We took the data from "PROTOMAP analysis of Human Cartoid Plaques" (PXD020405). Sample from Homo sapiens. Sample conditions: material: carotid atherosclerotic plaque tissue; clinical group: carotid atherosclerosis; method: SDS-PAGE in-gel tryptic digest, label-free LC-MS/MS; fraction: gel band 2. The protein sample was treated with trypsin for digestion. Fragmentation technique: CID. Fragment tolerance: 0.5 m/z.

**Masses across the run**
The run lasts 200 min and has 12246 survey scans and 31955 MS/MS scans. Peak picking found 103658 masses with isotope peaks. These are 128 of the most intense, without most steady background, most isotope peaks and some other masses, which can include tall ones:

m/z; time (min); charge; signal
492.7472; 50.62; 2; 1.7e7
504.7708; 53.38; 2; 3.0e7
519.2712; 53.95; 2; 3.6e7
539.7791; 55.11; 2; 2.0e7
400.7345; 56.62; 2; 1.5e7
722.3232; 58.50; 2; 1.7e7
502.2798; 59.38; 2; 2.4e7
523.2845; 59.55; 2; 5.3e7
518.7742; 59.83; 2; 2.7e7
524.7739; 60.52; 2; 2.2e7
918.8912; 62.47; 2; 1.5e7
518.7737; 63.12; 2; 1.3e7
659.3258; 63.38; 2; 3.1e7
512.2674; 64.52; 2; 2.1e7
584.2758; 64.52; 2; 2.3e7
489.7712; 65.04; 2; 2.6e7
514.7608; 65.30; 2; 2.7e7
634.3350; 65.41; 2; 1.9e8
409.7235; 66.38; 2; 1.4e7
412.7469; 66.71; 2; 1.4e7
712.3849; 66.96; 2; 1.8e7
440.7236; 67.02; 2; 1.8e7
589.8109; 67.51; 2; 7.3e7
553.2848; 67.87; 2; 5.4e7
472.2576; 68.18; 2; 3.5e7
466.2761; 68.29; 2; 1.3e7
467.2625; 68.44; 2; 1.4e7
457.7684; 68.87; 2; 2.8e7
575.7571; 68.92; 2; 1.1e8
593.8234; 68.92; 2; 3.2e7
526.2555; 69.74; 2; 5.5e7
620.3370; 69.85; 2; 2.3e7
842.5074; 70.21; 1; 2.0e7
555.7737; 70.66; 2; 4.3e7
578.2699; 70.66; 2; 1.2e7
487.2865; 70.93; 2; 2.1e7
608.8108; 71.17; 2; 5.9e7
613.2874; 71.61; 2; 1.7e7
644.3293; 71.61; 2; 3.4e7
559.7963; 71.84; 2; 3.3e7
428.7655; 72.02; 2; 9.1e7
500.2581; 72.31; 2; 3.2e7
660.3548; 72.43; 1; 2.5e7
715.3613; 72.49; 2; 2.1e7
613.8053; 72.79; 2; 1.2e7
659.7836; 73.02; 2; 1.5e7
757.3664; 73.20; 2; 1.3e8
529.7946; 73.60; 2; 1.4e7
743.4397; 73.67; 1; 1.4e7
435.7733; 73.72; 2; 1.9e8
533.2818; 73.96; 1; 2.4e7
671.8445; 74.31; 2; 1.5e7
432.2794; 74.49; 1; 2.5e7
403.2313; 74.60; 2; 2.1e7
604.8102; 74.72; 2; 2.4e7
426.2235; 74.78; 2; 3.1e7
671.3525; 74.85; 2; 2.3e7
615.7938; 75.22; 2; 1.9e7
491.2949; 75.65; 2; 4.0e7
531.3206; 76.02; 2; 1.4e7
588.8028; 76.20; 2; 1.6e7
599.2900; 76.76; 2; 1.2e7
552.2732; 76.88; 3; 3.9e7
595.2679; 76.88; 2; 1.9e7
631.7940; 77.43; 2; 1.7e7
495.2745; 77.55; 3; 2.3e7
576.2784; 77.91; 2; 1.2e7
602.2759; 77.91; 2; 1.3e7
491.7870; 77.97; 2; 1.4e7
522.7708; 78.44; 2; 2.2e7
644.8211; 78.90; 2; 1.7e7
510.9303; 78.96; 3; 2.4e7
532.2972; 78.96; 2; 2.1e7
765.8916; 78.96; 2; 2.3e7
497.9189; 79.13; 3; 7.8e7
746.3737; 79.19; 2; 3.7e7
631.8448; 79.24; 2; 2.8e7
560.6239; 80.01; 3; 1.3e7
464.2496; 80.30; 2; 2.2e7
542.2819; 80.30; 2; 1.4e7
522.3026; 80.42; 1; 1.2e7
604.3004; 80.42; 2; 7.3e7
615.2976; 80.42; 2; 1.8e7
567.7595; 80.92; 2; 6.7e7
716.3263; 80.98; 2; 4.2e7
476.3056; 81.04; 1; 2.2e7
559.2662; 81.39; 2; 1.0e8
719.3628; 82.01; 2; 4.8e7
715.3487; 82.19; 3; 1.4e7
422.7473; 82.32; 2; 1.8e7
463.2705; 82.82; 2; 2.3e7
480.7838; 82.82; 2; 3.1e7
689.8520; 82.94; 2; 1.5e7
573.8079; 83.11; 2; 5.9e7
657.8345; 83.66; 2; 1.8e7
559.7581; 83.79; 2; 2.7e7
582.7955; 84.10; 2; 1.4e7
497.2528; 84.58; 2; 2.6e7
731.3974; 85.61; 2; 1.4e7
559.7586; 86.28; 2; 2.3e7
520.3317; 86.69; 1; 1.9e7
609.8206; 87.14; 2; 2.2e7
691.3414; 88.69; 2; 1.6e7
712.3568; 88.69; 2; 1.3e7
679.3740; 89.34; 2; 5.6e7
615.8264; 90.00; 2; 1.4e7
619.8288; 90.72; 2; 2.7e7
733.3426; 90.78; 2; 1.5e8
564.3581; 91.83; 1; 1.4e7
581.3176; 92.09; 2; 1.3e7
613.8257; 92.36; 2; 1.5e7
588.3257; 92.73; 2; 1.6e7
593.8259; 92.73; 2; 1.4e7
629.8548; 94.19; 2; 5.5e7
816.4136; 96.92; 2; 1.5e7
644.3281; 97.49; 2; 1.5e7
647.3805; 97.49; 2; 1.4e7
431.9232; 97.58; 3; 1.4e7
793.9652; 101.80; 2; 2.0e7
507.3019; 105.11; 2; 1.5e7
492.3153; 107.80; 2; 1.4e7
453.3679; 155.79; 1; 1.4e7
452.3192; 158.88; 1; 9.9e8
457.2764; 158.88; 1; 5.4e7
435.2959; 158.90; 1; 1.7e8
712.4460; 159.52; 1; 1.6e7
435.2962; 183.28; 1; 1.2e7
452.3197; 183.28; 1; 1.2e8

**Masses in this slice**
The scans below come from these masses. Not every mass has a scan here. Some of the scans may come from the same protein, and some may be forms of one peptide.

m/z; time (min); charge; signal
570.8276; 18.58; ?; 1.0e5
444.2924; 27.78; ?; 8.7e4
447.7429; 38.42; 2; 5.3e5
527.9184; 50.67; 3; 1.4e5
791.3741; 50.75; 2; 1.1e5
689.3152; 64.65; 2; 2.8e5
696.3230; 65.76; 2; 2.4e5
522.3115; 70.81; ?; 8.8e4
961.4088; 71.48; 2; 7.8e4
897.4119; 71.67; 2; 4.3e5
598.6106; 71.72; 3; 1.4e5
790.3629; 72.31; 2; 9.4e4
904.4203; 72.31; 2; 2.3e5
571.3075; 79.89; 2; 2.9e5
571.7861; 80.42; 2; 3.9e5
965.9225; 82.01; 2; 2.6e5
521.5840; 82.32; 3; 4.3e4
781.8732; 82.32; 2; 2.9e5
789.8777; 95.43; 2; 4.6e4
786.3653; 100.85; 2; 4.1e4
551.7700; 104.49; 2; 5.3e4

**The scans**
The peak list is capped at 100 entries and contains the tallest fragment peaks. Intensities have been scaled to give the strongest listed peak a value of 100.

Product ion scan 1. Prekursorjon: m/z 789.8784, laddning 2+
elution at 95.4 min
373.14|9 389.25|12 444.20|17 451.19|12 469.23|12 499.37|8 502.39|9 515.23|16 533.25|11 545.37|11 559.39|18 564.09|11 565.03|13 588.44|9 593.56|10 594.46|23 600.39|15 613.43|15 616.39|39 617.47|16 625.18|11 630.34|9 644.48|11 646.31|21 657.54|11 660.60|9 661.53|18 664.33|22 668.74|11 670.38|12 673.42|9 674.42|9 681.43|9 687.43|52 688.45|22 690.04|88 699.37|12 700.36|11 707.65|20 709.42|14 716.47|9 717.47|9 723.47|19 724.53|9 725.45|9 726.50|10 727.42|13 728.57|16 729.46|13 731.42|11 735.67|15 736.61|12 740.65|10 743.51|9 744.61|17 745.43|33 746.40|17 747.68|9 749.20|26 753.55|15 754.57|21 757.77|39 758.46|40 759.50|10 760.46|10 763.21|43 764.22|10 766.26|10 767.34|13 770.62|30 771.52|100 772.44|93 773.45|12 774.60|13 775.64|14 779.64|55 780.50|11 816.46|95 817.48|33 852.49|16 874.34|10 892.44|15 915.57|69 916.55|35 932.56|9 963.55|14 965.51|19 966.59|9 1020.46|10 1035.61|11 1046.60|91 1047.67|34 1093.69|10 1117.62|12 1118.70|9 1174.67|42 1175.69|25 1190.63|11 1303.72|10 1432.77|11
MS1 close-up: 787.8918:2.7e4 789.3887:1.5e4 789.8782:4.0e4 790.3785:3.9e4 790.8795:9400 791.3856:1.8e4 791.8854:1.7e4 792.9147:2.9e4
Marked peaks:
mz,ion
389.25,y(3) +LEK
502.39,y(4) +L
559.39,y(5) +G
616.39,y(6) +G
687.43,y(7) +A
816.46,y(8) +E
915.57,y(9) +V
1046.60,y(10) +M
1117.62,y(11) +A
1174.67,y(12) +G
661.53,y(13) 2+ +M[Oxidation]
690.04,y(14) 2+ +G
754.57,y(15) 2+ +E
533.25,b(6)
664.33,b(7) +M
763.21,b(8) +V
892.44,b(9) +E
1020.46,b(11) +AG
1190.63,b(13) +GL
1303.72,b(14) +L
1432.77,b(15) +E
670.38,y(7)-NH3
444.20,b(5)-H2O
515.23,b(6)-H2O
646.31,b(7)-H2O
874.34,b(9)-H2O
745.43,b(8)-H2O or y(15)-H2O 2+
617.47,y(6) isotope
688.45,y(7) isotope
764.22,b(8) isotope
817.48,y(8) isotope
916.55,y(9) isotope
1047.67,y(10) isotope
1118.70,y(11) isotope
1175.69,y(12) isotope
Leading candidate: AEGM[Oxidation]GAMVEAGGLLEK
Confidence: 0.99

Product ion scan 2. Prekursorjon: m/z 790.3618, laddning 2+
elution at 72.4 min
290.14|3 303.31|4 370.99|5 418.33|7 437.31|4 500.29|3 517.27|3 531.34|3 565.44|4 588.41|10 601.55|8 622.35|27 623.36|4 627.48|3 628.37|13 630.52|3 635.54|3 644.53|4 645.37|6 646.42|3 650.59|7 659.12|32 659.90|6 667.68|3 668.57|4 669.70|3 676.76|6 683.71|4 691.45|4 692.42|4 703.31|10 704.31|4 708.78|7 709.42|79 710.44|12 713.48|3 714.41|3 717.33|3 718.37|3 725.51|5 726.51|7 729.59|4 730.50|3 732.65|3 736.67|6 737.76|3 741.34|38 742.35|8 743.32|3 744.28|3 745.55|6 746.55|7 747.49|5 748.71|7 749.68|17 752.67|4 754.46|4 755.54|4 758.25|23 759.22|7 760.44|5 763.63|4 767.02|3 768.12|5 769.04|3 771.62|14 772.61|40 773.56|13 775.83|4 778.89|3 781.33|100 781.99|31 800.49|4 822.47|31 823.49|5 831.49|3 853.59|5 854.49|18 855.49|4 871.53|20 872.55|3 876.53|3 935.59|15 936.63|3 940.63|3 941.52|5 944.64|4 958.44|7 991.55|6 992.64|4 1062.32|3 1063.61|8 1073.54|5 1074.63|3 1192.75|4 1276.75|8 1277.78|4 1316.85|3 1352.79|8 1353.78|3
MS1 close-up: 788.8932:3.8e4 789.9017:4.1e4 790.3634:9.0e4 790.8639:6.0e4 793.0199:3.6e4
Marked peaks:
mz,ion
290.14,y(2) +N[Deamidated]R
437.31,y(3) +M[Oxidation]
565.44,y(4) +Q
622.35,y(5) +G
709.42,y(6) +S
822.47,y(7) +I
935.59,y(8) +L
1063.61,y(9) +Q
517.27,b(4)
645.37,b(5) +Q
758.25,b(6) +L
871.53,b(7) +I
691.45,y(6)-H2O
500.29,b(4)-NH3
628.37,b(5)-NH3
741.34,b(6)-NH3
853.59,b(7)-H2O
854.49,b(7)-NH3
940.63,b(8)-H2O
941.52,b(8)-NH3
781.33,prec-H2O 2+
623.36,y(5) isotope
646.42,b(5) isotope
710.44,y(6) isotope
742.35,b(6)-NH3 isotope
759.22,b(6) isotope
823.49,y(7) isotope
855.49,b(7)-NH3 isotope
872.55,b(7) isotope
936.63,y(8) isotope
Leading candidate: QVC[Carbamidomethyl]EQLISGQM[Oxidation]N[Deamidated]R
Confidence: 0.98

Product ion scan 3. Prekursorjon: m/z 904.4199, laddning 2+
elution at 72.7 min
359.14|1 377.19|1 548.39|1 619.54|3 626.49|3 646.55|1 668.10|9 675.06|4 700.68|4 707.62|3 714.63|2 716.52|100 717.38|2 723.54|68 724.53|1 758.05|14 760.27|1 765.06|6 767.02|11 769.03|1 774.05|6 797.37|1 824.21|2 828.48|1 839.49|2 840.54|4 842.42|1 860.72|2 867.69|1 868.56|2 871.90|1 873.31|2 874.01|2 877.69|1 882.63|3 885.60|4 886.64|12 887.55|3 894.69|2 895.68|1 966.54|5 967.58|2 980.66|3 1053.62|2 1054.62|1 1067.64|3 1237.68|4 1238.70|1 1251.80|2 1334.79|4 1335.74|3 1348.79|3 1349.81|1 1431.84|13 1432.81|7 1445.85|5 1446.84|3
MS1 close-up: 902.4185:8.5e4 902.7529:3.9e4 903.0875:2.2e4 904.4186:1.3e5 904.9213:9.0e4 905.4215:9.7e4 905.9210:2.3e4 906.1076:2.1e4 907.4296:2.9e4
Marked peaks:
mz,ion
548.39,y(4)
966.54,y(8)
1053.62,y(9) +S
1237.68,y(11) +PS
619.54,y(11) 2+
1334.79,y(12) +P
1431.84,y(13) +P
716.52,y(13) 2+
767.02,y(14) 2+ +T
758.05,y(14)-H2O 2+
668.10,y(12) 2+ or b(6)
967.58,y(8) isotope
1054.62,y(9) isotope
1238.70,y(11) isotope
1335.74,y(12) isotope
1432.81,y(13) isotope
Leading candidate: C[Propionamide]TTPPPSSGPTYQC[Carbamidomethyl]LK
Confidence: 0.75

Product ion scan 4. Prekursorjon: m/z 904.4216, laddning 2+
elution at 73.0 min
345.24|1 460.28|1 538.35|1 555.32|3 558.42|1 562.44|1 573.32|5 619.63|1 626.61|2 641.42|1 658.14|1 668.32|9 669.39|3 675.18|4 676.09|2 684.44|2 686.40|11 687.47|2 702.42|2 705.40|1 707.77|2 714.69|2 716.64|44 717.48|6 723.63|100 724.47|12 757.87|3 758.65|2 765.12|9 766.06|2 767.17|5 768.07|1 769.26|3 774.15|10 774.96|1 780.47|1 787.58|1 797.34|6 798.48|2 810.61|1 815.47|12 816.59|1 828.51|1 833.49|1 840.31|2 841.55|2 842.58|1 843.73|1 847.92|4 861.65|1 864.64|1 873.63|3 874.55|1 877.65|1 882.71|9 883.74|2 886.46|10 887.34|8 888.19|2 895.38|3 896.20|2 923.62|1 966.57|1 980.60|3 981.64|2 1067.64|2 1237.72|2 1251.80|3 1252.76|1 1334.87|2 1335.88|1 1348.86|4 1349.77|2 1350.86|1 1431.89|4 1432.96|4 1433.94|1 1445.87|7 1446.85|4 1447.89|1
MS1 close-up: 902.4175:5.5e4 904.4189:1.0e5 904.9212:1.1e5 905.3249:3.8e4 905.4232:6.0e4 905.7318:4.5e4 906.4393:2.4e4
Marked peaks:
mz,ion
980.60,y(8)
1067.64,y(9) +S
1251.80,y(11) +PS
1348.86,y(12) +P
675.18,y(12) 2+
1445.87,y(13) +P
723.63,y(13) 2+
774.15,y(14) 2+ +T
765.12,y(14)-H2O 2+
815.47,y(15)-H2O 2+
981.64,y(8) isotope
1252.76,y(11) isotope
1349.77,y(12) isotope
1446.85,y(13) isotope
Leading candidate: C[Carbamidomethyl]TTPPPSSGPTYQC[Propionamide]LK
Confidence: 0.70

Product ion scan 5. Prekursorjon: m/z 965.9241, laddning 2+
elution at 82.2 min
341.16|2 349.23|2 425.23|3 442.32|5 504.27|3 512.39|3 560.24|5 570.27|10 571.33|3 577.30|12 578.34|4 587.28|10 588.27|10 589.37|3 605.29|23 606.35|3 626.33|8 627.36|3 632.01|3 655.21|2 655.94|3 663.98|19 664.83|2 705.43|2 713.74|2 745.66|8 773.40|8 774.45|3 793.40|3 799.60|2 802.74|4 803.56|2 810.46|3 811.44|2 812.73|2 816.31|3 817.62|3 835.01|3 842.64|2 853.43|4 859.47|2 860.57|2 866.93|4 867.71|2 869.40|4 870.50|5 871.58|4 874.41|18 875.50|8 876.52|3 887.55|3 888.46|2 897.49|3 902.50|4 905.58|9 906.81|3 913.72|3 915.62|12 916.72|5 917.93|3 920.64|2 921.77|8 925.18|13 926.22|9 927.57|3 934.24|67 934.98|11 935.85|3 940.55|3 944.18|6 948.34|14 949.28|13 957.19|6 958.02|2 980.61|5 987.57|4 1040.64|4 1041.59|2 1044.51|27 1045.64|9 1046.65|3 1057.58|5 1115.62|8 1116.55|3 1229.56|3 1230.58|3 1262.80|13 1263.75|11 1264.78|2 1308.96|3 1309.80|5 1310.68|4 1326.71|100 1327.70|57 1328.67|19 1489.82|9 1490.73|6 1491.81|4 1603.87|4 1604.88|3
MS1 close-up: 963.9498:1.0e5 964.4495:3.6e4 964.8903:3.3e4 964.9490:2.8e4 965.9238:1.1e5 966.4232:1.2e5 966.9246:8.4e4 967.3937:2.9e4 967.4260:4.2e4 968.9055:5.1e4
Marked peaks:
mz,ion
349.23,y(2) +C[Propionamide]R
512.39,y(3) +Y
626.33,y(4) +N
773.40,y(5) +M[Oxidation]
874.41,y(6) +T
987.57,y(7) +L
1044.51,y(8) +G
1115.62,y(9) +A
1229.56,y(10) +N
1326.71,y(11) +P
663.98,y(11) 2+
1489.82,y(12) +Y
745.66,y(12) 2+
866.93,y(14) 2+ +EN
915.62,y(15) 2+ +P
442.32,b(4)
605.29,b(5) +Y
816.31,b(7) +PN
887.55,b(8) +A
1057.58,b(10) +GL
425.23,b(4)-NH3
587.28,b(5)-H2O
588.27,b(5)-NH3
869.40,b(8)-H2O
870.50,b(8)-NH3
577.30,a(5)
859.47,a(8)
589.37,b(5)-NH3 isotope
606.35,b(5) isotope
627.36,y(4) isotope
774.45,y(5) isotope
875.50,y(6) isotope
888.46,b(8) isotope
1045.64,y(8) isotope
1116.55,y(9) isotope
1327.70,y(11) isotope
1490.73,y(12) isotope
Leading candidate: TPENYPNAGLTM[Oxidation]NYC[Propionamide]R
Confidence: 0.70

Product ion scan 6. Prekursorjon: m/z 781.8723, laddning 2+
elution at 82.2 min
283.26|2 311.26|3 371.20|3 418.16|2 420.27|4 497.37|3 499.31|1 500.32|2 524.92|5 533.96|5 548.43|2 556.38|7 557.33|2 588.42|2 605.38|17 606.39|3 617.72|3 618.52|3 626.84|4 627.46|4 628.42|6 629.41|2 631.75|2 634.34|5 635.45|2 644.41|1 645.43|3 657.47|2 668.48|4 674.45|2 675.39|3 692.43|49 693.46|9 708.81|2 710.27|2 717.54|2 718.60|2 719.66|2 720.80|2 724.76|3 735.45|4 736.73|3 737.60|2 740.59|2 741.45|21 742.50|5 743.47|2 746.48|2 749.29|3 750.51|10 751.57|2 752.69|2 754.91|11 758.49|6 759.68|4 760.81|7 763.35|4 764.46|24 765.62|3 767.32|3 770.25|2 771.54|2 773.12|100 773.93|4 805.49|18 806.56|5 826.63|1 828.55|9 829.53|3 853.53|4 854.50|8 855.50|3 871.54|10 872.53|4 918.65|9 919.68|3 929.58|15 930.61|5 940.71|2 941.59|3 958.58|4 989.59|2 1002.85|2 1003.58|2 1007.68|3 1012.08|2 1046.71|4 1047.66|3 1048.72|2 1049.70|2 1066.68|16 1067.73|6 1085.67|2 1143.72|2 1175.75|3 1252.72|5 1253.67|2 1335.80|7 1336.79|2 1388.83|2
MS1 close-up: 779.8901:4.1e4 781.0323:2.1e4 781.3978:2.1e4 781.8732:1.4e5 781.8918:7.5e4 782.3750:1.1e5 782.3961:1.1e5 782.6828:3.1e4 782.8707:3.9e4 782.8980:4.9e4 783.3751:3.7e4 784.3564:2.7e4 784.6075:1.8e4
Relative to scan 2, the neutral mass is about 16.98 Da lighter. The peaks in common include that scan's b(5), b(6) and b(7). Shifted by that mass: scan 2's y(3) to 420.27, y(4) to 548.43, y(5) to 605.38, y(6) to 692.43, y(7) to 805.49.
Marked peaks:
mz,ion
420.27,y(3) +MNR
548.43,y(4) +Q
605.38,y(5) +G
692.43,y(6) +S
805.49,y(7) +I
918.65,y(8) +L
1046.71,y(9) +Q
1175.75,y(10) +E
1335.80,y(11) +C[Carbamidomethyl]
645.43,b(5)
758.49,b(6) +L
871.54,b(7) +I
958.58,b(8) +S
1388.83,b(12)
674.45,y(6)-H2O
675.39,y(6)-NH3
371.20,b(3)-NH3
499.31,b(4)-H2O
500.32,b(4)-NH3
628.42,b(5)-NH3
741.45,b(6)-NH3
853.53,b(7)-H2O
854.50,b(7)-NH3
941.59,b(8)-NH3
773.12,prec-H2O 2+
606.39,y(5) isotope
629.41,b(5)-NH3 isotope
693.46,y(6) isotope
742.50,b(6)-NH3 isotope
759.68,b(6) isotope
806.56,y(7) isotope
855.50,b(7)-NH3 isotope
872.53,b(7) isotope
919.68,y(8) isotope
1047.66,y(9) isotope
1336.79,y(11) isotope
Leading candidate: QVC[Carbamidomethyl]EQLISGQMNR
Confidence: 0.99

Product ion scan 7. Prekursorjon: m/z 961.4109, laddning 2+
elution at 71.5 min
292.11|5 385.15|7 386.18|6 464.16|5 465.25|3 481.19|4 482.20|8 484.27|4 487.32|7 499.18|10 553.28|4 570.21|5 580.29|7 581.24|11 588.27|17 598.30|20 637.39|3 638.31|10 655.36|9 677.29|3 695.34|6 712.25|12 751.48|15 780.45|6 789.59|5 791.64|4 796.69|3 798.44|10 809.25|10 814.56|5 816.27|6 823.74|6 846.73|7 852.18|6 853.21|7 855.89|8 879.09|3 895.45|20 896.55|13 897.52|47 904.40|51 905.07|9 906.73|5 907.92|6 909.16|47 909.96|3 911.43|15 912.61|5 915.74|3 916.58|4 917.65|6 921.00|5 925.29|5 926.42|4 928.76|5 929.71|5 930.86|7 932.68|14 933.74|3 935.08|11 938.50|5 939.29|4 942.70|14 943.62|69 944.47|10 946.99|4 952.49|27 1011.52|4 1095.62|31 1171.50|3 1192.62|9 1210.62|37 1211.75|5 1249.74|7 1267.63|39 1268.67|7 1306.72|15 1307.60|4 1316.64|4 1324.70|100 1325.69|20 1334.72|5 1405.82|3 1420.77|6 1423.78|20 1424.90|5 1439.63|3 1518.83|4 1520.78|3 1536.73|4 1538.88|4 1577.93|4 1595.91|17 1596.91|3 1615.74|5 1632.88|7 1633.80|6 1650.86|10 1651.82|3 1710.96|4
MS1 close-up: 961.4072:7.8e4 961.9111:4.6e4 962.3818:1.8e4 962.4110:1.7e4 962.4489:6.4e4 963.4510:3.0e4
Marked peaks:
mz,ion
487.32,y(4)
588.27,y(5) +T
751.48,y(6) +Y
911.43,y(7) +C[Carbamidomethyl]
1210.62,y(9) +PW[Oxidation]
1267.63,y(10) +G
1324.70,y(11) +G
1423.78,y(12) +V
1538.88,y(13) +D
1595.91,y(14) +G
798.44,y(14) 2+
855.89,y(15) 2+ +D
904.40,y(16) 2+ +P
499.18,b(5)
598.30,b(6) +V
655.36,b(7) +G
712.25,b(8) +G
809.25,b(9) +P
1011.52,b(10) +W[Oxidation]
1171.50,b(11) +C[Carbamidomethyl]
1334.72,b(12) +Y
1536.73,b(14) +TT
1650.86,b(15) +N
1192.62,y(9)-H2O
1249.74,y(10)-H2O
1405.82,y(12)-H2O
1520.78,y(13)-H2O
895.45,y(16)-H2O 2+
481.19,b(5)-H2O
482.20,b(5)-NH3
580.29,b(6)-H2O
581.24,b(6)-NH3
637.39,b(7)-H2O
638.31,b(7)-NH3
695.34,b(8)-NH3
1316.64,b(12)-H2O
1306.72,y(11)-H2O or a(12)
952.49,prec-H2O 2+
912.61,y(7) isotope
1211.75,y(9) isotope
1268.67,y(10) isotope
1325.69,y(11) isotope
1424.90,y(12) isotope
1596.91,y(14) isotope
1651.82,b(15) isotope
Leading candidate: NPDGDVGGPW[Oxidation]C[Carbamidomethyl]YTTNPR
Confidence: 0.70
Lower-ranked matches: NPDGDVGGP[Oxidation]WC[Carbamidomethyl]YTTNPR (0.20)
The peaks do not settle the modification site.

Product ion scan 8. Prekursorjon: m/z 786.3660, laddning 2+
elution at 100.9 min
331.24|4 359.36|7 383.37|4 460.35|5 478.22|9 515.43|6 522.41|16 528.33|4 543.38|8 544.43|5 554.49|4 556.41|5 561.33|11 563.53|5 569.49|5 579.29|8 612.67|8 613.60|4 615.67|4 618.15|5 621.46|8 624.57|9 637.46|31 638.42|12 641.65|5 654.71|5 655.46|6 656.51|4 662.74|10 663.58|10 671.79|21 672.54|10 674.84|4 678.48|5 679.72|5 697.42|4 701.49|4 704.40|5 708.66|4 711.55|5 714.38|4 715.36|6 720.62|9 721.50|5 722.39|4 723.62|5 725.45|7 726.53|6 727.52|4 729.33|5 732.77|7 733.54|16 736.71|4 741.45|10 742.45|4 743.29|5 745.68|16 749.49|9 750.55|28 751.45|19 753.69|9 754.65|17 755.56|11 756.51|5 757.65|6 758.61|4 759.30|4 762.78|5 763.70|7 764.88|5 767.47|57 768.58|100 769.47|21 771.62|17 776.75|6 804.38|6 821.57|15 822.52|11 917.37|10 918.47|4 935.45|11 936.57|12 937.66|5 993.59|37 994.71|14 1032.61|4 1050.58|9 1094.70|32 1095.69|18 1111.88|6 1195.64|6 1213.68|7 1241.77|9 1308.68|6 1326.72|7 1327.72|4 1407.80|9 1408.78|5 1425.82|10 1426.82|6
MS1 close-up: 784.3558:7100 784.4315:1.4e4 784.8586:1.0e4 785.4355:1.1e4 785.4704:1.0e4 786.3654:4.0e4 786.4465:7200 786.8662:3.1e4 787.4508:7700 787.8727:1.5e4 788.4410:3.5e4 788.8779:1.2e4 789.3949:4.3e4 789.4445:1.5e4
Marked peaks:
mz,ion
359.36,y(3) +LVK
522.41,y(4) +Y
637.46,y(5) +D
750.55,y(6) +I
821.57,y(7) +A
936.57,y(8) +D
993.59,y(9) +G
1094.70,y(10) +T
1241.77,y(11) +M[Oxidation]
621.46,y(11) 2+
331.24,b(4)
478.22,b(5) +M[Oxidation]
579.29,b(6) +T
935.45,b(10)
1050.58,b(11) +D
1213.68,b(12) +Y
1326.72,b(13) +L
1425.82,b(14) +V
733.54,y(6)-NH3
720.62,y(13)-H2O 2+
561.33,b(6)-H2O
804.38,b(9)-H2O
917.37,b(10)-H2O
1195.64,b(12)-H2O
1308.68,b(13)-H2O
1407.80,b(14)-H2O
638.42,y(5) isotope
937.66,y(8) isotope
994.71,y(9) isotope
1095.69,y(10) isotope
1327.72,b(13) isotope
1426.82,b(14) isotope
Leading candidate: GGN[Deamidated]TM[Oxidation]TGDAIDYLVK
Confidence: 0.98

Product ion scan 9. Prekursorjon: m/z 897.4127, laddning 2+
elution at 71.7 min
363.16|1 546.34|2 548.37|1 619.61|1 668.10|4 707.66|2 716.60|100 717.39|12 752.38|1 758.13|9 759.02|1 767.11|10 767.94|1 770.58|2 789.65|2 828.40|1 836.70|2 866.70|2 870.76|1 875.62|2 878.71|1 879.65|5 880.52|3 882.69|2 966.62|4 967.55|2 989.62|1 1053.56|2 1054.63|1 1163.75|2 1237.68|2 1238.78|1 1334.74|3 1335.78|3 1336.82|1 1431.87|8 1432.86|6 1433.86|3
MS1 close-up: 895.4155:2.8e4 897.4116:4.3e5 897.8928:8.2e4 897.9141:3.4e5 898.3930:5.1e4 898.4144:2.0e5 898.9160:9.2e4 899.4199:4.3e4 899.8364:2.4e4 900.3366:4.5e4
Marked peaks:
mz,ion
548.37,y(4)
966.62,y(8)
1237.68,y(11) +PSS
1334.74,y(12) +P
668.10,y(12) 2+
1431.87,y(13) +P
716.60,y(13) 2+
767.11,y(14) 2+ +T
828.40,b(8)
758.13,y(14)-H2O 2+
967.55,y(8) isotope
1238.78,y(11) isotope
1335.78,y(12) isotope
1432.86,y(13) isotope
Leading candidate: C[Carbamidomethyl]TTPPPSSGPTYQC[Carbamidomethyl]LK
Confidence: 0.90

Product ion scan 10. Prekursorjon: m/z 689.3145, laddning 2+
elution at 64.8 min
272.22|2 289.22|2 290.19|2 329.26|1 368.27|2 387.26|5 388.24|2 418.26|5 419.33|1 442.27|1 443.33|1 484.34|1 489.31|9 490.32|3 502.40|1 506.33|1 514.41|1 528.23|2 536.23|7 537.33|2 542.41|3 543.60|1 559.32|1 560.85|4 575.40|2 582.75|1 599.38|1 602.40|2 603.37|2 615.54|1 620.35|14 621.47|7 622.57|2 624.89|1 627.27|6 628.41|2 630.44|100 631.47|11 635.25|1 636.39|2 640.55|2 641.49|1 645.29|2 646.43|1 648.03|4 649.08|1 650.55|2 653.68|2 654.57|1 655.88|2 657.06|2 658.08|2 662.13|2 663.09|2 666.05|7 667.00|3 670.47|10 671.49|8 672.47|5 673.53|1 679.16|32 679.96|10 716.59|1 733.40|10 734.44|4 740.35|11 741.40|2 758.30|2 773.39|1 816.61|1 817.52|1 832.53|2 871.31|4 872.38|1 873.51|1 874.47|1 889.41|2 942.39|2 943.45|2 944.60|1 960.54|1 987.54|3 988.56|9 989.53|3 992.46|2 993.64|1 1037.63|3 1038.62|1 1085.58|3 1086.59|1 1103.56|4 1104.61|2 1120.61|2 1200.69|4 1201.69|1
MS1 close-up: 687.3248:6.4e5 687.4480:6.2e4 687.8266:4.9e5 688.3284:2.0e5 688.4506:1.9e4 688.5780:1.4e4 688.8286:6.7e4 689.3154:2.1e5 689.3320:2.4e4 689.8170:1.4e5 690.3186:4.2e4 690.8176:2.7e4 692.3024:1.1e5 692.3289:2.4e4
Marked peaks:
mz,ion
289.22,y(2) +NR
418.26,y(3) +E
489.31,y(4) +A
620.35,y(5) +M
733.40,y(6) +I
832.53,y(7) +V
992.46,y(8) +C[Carbamidomethyl]
560.85,y(9) 2+ +Q
645.29,b(5)
758.30,b(6) +I
272.22,y(2)-NH3
602.40,y(5)-H2O
603.37,y(5)-NH3
1103.56,y(9)-NH3
528.23,b(4)-H2O
627.27,b(5)-H2O
740.35,b(6)-H2O
871.31,b(7)-H2O
942.39,b(8)-H2O
419.33,y(3) isotope
490.32,y(4) isotope
621.47,y(5) isotope
628.41,b(5)-H2O isotope
646.43,b(5) isotope
734.44,y(6) isotope
993.64,y(8) isotope
1104.61,y(9)-NH3 isotope
Leading candidate: EQQC[Carbamidomethyl]VIMAENR
Confidence: 0.99

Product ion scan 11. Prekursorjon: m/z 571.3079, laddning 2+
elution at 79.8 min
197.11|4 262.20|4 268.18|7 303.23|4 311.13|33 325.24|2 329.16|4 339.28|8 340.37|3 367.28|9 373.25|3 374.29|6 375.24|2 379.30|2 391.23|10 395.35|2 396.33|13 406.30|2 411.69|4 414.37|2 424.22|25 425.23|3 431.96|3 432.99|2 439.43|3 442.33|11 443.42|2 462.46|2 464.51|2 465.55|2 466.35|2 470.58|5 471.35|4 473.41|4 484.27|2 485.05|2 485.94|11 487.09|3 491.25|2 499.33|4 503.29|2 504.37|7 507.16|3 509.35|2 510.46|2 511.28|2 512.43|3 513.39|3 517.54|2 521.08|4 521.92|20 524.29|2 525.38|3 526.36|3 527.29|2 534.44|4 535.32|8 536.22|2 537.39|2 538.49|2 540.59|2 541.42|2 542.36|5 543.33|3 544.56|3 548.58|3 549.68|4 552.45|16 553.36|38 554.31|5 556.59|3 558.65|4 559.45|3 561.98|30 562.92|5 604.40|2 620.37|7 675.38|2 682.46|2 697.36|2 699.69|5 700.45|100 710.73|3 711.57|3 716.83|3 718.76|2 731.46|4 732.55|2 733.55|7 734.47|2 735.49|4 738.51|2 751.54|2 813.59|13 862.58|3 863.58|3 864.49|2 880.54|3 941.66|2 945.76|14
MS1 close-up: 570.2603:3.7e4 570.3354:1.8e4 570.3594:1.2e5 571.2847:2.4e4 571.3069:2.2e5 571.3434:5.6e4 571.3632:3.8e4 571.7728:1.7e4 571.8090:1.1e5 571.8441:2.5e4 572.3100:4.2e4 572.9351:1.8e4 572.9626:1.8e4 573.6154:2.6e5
Marked peaks:
mz,ion
262.20,y(2) +N[Deamidated]K
391.23,y(3) +E
504.37,y(4) +I
700.45,y(6) +PV
813.59,y(7) +L
941.66,y(8) +Q
329.16,b(3) +EAQ
442.33,b(4) +L
751.54,b(7) +PVI
880.54,b(8) +E
373.25,y(3)-H2O
311.13,b(3)-H2O
424.22,b(4)-H2O
733.55,b(7)-H2O
862.58,b(8)-H2O
863.58,b(8)-NH3
414.37,a(4)
443.42,b(4) isotope
864.49,b(8)-NH3 isotope
Leading candidate: EAQLPVIEN[Deamidated]K
Confidence: 0.99

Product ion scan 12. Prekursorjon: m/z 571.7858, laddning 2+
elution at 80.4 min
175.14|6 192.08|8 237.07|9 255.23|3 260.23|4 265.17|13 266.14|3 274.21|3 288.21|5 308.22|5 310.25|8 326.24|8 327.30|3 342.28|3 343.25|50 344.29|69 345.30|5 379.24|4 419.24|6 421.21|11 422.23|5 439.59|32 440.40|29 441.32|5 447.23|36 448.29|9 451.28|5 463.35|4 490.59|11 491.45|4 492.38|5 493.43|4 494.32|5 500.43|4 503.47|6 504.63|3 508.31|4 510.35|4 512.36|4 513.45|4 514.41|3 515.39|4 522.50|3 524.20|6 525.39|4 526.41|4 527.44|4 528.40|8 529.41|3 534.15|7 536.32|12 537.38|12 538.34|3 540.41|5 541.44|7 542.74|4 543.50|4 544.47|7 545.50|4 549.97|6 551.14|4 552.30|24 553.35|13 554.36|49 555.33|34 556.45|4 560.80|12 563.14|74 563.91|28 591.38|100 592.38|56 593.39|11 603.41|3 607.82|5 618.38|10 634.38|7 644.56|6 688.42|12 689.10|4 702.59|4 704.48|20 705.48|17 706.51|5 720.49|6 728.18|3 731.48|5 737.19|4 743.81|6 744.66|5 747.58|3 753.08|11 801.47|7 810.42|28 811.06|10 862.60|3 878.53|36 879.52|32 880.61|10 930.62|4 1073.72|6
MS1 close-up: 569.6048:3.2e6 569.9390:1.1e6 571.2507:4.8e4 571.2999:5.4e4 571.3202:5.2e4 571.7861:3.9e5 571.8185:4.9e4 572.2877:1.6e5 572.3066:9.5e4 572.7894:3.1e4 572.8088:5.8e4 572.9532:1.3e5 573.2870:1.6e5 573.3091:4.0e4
Marked peaks:
mz,ion
175.14,y(1) +R
274.21,y(2) +V
494.32,y(4) +GY
591.38,y(5) +P
704.48,y(6) +L
878.53,y(7) +C[Propionamide]
439.59,y(7) 2+
490.59,y(8) 2+ +T
265.17,b(2) +YT
552.30,b(4) +C[Propionamide]L
421.21,b(3)-H2O
688.42,b(6)-H2O
237.07,a(2)
563.14,prec-H2O 2+
Leading candidate: YTC[Propionamide]LPGYVR
Confidence: 0.90

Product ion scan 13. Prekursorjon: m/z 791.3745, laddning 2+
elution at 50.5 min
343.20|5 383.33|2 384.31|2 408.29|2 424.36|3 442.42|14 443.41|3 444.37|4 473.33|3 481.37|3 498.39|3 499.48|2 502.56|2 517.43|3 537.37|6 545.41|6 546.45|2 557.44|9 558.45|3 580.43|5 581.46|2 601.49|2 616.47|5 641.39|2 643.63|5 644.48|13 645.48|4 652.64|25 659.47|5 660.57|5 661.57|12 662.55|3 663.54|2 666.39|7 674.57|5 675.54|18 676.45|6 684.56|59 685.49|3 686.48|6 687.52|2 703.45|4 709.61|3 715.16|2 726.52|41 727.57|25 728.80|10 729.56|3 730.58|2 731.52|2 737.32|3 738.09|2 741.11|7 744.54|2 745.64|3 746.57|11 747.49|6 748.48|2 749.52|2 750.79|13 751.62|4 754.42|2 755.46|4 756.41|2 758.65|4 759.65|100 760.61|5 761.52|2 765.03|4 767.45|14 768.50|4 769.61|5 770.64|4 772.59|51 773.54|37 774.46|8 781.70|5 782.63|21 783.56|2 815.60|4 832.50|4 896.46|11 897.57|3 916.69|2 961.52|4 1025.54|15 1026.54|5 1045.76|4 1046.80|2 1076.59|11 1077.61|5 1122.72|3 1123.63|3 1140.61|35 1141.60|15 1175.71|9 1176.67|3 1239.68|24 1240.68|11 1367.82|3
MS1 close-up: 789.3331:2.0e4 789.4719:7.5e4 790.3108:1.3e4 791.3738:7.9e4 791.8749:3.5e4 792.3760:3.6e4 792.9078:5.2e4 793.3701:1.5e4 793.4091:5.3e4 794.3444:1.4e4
Marked peaks:
mz,ion
537.37,y(4)
666.39,y(5) +E
767.45,y(6) +T
896.46,y(7) +E
1025.54,y(8) +E
1140.61,y(9) +D
1239.68,y(10) +V
684.56,y(11) 2+ +K
442.42,b(4)
557.44,b(5) +D
686.48,b(6) +E
815.60,b(7) +E
916.69,b(8) +T
749.52,y(6)-H2O
675.54,y(11)-H2O 2+
424.36,b(4)-H2O
782.63,prec-H2O 2+
443.41,b(4) isotope
558.45,b(5) isotope
687.52,b(6) isotope
768.50,y(6) isotope
897.57,y(7) isotope
1026.54,y(8) isotope
1240.68,y(10) isotope
Leading candidate: TLKVDEETENTM[Oxidation]R
Confidence: 0.99

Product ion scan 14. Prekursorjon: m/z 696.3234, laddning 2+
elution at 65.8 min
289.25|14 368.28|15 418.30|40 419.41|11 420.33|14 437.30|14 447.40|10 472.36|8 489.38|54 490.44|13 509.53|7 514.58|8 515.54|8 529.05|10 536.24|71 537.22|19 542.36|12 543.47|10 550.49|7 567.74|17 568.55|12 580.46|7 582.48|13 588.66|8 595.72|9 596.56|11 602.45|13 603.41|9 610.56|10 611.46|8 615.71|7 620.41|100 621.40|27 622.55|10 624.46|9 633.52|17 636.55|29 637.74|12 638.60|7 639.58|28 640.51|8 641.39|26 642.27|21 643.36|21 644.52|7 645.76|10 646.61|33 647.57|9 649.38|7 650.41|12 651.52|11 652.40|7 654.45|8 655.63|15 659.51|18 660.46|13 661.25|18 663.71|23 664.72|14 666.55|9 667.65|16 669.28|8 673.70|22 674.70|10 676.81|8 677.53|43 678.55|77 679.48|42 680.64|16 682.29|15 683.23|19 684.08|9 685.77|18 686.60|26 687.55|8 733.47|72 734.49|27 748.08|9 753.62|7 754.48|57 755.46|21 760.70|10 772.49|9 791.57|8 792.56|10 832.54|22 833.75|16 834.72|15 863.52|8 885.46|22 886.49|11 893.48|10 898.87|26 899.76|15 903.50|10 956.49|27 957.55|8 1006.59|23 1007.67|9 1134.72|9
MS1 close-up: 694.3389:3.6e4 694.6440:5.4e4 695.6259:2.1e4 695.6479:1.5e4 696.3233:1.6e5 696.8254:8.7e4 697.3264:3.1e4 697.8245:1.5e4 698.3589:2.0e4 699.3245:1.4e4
Against scan 10, this peptide measures about 14.02 Da heavier. Shared peaks include that scan's y(2), y(3), y(4), y(5), y(6) and y(7). Moved by the same mass: that scan's b(6) to 772.49, y(8) to 1006.59.
Marked peaks:
mz,ion
289.25,y(2) +NR
418.30,y(3) +E
489.38,y(4) +A
620.41,y(5) +M
733.47,y(6) +I
832.54,y(7) +V
1006.59,y(8) +C[Propionamide]
1134.72,y(9) +Q
772.49,b(6)
903.50,b(7) +M
472.36,y(4)-NH3
368.28,b(3)-H2O
542.36,b(4)-H2O
641.39,b(5)-H2O
754.48,b(6)-H2O
885.46,b(7)-H2O
956.49,b(8)-H2O
419.41,y(3) isotope
490.44,y(4) isotope
621.40,y(5) isotope
734.49,y(6) isotope
1007.67,y(8) isotope
Leading candidate: EQQC[Propionamide]VIMAENR
Confidence: 0.90

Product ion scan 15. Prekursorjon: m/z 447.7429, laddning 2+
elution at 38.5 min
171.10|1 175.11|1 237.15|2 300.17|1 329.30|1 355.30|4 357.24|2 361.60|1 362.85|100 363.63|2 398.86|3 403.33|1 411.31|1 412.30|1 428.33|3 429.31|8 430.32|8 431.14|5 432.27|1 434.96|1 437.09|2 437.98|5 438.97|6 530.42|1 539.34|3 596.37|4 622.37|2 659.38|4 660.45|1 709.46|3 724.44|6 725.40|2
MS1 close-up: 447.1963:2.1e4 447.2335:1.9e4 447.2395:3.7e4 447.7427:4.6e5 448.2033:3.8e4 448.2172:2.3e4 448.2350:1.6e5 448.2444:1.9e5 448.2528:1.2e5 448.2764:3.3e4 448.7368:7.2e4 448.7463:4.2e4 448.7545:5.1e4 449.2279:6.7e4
Marked peaks:
mz,ion
438.97,prec-H2O 2+
Leading candidate: GEPGKPGPR
Confidence: 0.90

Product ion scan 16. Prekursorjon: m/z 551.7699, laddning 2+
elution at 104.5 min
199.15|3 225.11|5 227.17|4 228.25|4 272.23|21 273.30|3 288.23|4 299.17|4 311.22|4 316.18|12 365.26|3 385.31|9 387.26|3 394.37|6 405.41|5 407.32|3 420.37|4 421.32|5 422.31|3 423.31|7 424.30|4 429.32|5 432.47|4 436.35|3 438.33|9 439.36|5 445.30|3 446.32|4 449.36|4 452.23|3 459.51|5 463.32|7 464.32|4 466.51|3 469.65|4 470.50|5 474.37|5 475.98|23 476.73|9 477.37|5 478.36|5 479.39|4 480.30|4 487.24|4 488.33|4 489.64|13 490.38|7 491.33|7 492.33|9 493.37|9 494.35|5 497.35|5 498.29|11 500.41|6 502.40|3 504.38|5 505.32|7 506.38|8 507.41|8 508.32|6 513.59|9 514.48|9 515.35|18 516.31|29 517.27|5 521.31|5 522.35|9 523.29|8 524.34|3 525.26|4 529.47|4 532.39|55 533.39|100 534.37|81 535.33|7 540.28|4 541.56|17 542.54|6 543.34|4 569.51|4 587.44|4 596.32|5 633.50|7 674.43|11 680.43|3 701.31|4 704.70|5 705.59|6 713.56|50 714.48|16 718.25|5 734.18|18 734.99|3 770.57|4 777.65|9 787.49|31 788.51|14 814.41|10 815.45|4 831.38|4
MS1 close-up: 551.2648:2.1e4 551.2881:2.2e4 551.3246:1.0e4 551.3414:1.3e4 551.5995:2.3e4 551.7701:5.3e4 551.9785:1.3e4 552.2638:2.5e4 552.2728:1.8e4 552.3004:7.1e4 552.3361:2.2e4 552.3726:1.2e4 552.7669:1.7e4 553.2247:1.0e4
Marked peaks: none made
Leading candidate: no confident match

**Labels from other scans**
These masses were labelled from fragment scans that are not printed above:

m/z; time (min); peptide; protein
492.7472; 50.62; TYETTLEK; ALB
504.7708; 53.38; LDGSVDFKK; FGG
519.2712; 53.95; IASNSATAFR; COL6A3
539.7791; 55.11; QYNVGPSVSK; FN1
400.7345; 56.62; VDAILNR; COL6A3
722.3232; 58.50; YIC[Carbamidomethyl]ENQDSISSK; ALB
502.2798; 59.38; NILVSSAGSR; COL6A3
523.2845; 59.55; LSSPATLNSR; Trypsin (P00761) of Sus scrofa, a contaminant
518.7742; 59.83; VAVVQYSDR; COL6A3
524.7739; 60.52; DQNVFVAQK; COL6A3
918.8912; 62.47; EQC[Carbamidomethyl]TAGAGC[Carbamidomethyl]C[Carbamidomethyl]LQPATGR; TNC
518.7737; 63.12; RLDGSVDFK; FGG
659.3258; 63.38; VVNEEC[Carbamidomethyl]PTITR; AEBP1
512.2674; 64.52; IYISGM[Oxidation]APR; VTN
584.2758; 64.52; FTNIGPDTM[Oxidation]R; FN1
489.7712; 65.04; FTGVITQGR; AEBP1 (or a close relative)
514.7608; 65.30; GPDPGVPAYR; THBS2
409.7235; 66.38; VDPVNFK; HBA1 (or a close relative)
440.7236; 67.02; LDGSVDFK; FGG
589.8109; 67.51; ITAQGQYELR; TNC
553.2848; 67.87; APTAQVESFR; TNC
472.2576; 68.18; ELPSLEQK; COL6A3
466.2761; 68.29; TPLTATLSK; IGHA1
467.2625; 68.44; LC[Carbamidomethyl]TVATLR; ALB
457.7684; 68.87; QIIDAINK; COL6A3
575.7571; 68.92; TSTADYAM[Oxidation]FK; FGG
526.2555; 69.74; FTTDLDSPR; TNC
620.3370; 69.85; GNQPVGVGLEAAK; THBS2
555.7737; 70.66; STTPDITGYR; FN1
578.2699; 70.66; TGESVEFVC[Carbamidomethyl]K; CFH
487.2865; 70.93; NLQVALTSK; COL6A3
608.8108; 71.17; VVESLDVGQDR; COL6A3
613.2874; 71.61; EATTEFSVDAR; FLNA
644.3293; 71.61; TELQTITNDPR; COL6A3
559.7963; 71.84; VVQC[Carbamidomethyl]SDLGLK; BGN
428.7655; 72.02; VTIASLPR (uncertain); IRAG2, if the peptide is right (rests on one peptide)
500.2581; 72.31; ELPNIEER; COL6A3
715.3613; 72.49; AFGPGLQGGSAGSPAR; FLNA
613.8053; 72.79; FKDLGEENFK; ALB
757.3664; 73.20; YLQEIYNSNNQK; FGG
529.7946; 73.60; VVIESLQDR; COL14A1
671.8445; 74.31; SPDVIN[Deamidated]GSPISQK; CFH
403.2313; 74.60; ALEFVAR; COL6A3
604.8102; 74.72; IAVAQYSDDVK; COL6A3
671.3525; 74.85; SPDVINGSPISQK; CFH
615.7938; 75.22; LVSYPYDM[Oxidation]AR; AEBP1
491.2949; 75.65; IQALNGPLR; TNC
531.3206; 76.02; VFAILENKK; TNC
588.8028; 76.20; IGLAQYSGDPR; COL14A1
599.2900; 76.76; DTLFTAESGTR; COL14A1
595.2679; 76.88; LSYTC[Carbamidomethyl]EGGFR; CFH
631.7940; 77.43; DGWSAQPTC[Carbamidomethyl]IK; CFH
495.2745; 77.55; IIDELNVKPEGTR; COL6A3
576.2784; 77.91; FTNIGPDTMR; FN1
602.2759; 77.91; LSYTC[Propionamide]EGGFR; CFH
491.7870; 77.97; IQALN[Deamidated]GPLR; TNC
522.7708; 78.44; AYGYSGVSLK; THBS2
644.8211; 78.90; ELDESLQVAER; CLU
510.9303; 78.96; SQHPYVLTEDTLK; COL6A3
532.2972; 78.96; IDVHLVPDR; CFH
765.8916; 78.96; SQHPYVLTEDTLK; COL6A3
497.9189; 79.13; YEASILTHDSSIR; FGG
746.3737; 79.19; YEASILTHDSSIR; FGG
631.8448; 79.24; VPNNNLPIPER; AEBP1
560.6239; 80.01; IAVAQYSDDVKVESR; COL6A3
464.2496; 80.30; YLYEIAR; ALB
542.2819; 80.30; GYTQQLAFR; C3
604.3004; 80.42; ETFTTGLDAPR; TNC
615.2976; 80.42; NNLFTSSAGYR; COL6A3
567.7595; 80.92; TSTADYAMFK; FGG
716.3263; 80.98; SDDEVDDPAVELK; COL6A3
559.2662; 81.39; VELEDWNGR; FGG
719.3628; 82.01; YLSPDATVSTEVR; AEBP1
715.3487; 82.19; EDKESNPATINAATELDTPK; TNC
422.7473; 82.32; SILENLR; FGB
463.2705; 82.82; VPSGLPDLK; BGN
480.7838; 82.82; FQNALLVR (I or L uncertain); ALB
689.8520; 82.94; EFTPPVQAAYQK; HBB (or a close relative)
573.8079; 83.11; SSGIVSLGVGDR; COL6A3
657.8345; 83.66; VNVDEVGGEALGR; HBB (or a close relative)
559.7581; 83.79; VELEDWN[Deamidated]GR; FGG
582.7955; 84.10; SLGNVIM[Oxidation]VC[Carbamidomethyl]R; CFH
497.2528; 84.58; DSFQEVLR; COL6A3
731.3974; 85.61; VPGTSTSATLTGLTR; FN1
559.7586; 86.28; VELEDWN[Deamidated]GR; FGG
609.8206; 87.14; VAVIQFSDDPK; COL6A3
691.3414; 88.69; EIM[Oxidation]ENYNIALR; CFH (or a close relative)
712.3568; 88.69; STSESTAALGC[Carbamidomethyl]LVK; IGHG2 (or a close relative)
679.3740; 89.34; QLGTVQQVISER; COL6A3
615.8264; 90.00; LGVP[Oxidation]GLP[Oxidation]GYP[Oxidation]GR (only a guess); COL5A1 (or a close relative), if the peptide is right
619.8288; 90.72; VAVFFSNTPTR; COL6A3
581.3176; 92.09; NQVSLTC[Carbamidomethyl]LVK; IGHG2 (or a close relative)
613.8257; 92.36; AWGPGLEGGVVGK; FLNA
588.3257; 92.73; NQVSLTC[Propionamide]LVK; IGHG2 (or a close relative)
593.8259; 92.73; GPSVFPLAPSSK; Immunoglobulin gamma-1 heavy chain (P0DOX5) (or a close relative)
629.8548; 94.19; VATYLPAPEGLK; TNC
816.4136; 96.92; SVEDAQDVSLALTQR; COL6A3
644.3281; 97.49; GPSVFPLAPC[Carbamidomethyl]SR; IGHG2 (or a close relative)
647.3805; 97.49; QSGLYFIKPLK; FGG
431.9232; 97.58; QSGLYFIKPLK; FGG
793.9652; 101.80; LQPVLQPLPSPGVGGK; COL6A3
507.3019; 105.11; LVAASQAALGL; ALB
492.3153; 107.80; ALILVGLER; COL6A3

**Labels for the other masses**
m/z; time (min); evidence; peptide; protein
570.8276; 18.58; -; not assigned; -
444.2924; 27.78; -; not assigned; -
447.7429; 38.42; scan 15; GEPGKPGPR; COL4A1
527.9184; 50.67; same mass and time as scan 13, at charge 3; TLKVDEETENTM[Oxidation]R; COL12A1
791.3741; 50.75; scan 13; TLKVDEETENTM[Oxidation]R; COL12A1
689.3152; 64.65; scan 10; EQQC[Carbamidomethyl]VIMAENR; PLG (or a close relative)
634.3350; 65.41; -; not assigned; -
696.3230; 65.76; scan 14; EQQC[Propionamide]VIMAENR; PLG (or a close relative)
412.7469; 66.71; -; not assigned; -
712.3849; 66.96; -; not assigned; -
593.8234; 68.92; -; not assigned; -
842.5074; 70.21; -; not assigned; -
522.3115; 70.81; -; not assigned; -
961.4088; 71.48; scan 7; NPDGDVGGPW[Oxidation]C[Carbamidomethyl]YTTNPR (site uncertain); PLG
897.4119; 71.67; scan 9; C[Carbamidomethyl]TTPPPSSGPTYQC[Carbamidomethyl]LK; PLG
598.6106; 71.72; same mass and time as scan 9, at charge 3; C[Carbamidomethyl]TTPPPSSGPTYQC[Carbamidomethyl]LK; PLG
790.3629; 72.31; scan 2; QVC[Carbamidomethyl]EQLISGQM[Oxidation]N[Deamidated]R; COL12A1
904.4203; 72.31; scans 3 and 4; C[Propionamide]TTPPPSSGPTYQC[Carbamidomethyl]LK (uncertain); PLG, if the peptide is right
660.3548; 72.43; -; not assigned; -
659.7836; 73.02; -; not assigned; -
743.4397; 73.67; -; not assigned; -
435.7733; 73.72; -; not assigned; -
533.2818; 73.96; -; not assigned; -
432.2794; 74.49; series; probably a PEG-type polymer or detergent, one of a series 44.026 Da apart in neutral mass; -
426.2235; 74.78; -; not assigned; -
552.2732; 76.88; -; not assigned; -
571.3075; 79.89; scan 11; EAQLPVIEN[Deamidated]K; PLG
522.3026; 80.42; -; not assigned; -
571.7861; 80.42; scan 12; YTC[Propionamide]LPGYVR; C4BPA
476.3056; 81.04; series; probably a PEG-type polymer or detergent, one of a series 44.026 Da apart in neutral mass; -
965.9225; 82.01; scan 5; TPENYPNAGLTM[Oxidation]NYC[Propionamide]R (uncertain); PLG, if the peptide is right
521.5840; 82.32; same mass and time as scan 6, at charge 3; QVC[Carbamidomethyl]EQLISGQMNR; COL12A1
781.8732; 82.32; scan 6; QVC[Carbamidomethyl]EQLISGQMNR; COL12A1
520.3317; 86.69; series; probably a PEG-type polymer or detergent, one of a series 44.026 Da apart in neutral mass; -
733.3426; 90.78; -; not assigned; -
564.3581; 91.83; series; probably a PEG-type polymer or detergent, one of a series 44.026 Da apart in neutral mass; -
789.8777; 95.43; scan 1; AEGM[Oxidation]GAMVEAGGLLEK; APOBR
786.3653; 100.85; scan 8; GGN[Deamidated]TM[Oxidation]TGDAIDYLVK; COL12A1
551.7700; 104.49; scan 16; not assigned; -
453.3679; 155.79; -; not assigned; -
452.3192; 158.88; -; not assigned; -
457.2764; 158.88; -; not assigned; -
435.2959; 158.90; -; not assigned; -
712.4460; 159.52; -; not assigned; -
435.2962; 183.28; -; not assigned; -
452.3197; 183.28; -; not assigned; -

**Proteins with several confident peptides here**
- Scans 2, 6, 8 and 13: 3 peptides of Collagen alpha-1(XII) chain (COL12A1, Q99715). These scans cover residues 214-228, 1001-1013 and 2910-2922 of its 3063 residues.
- Scans 7, 9, 10, 11 and 14: 4 peptides of Plasminogen (PLG, P00747). These scans cover residues 70-80, 262-277, 533-549 and 718-727 of its 810 residues. 1 of the peptides could also come from a close relative. Scans 3, 4 and 5 may belong here too.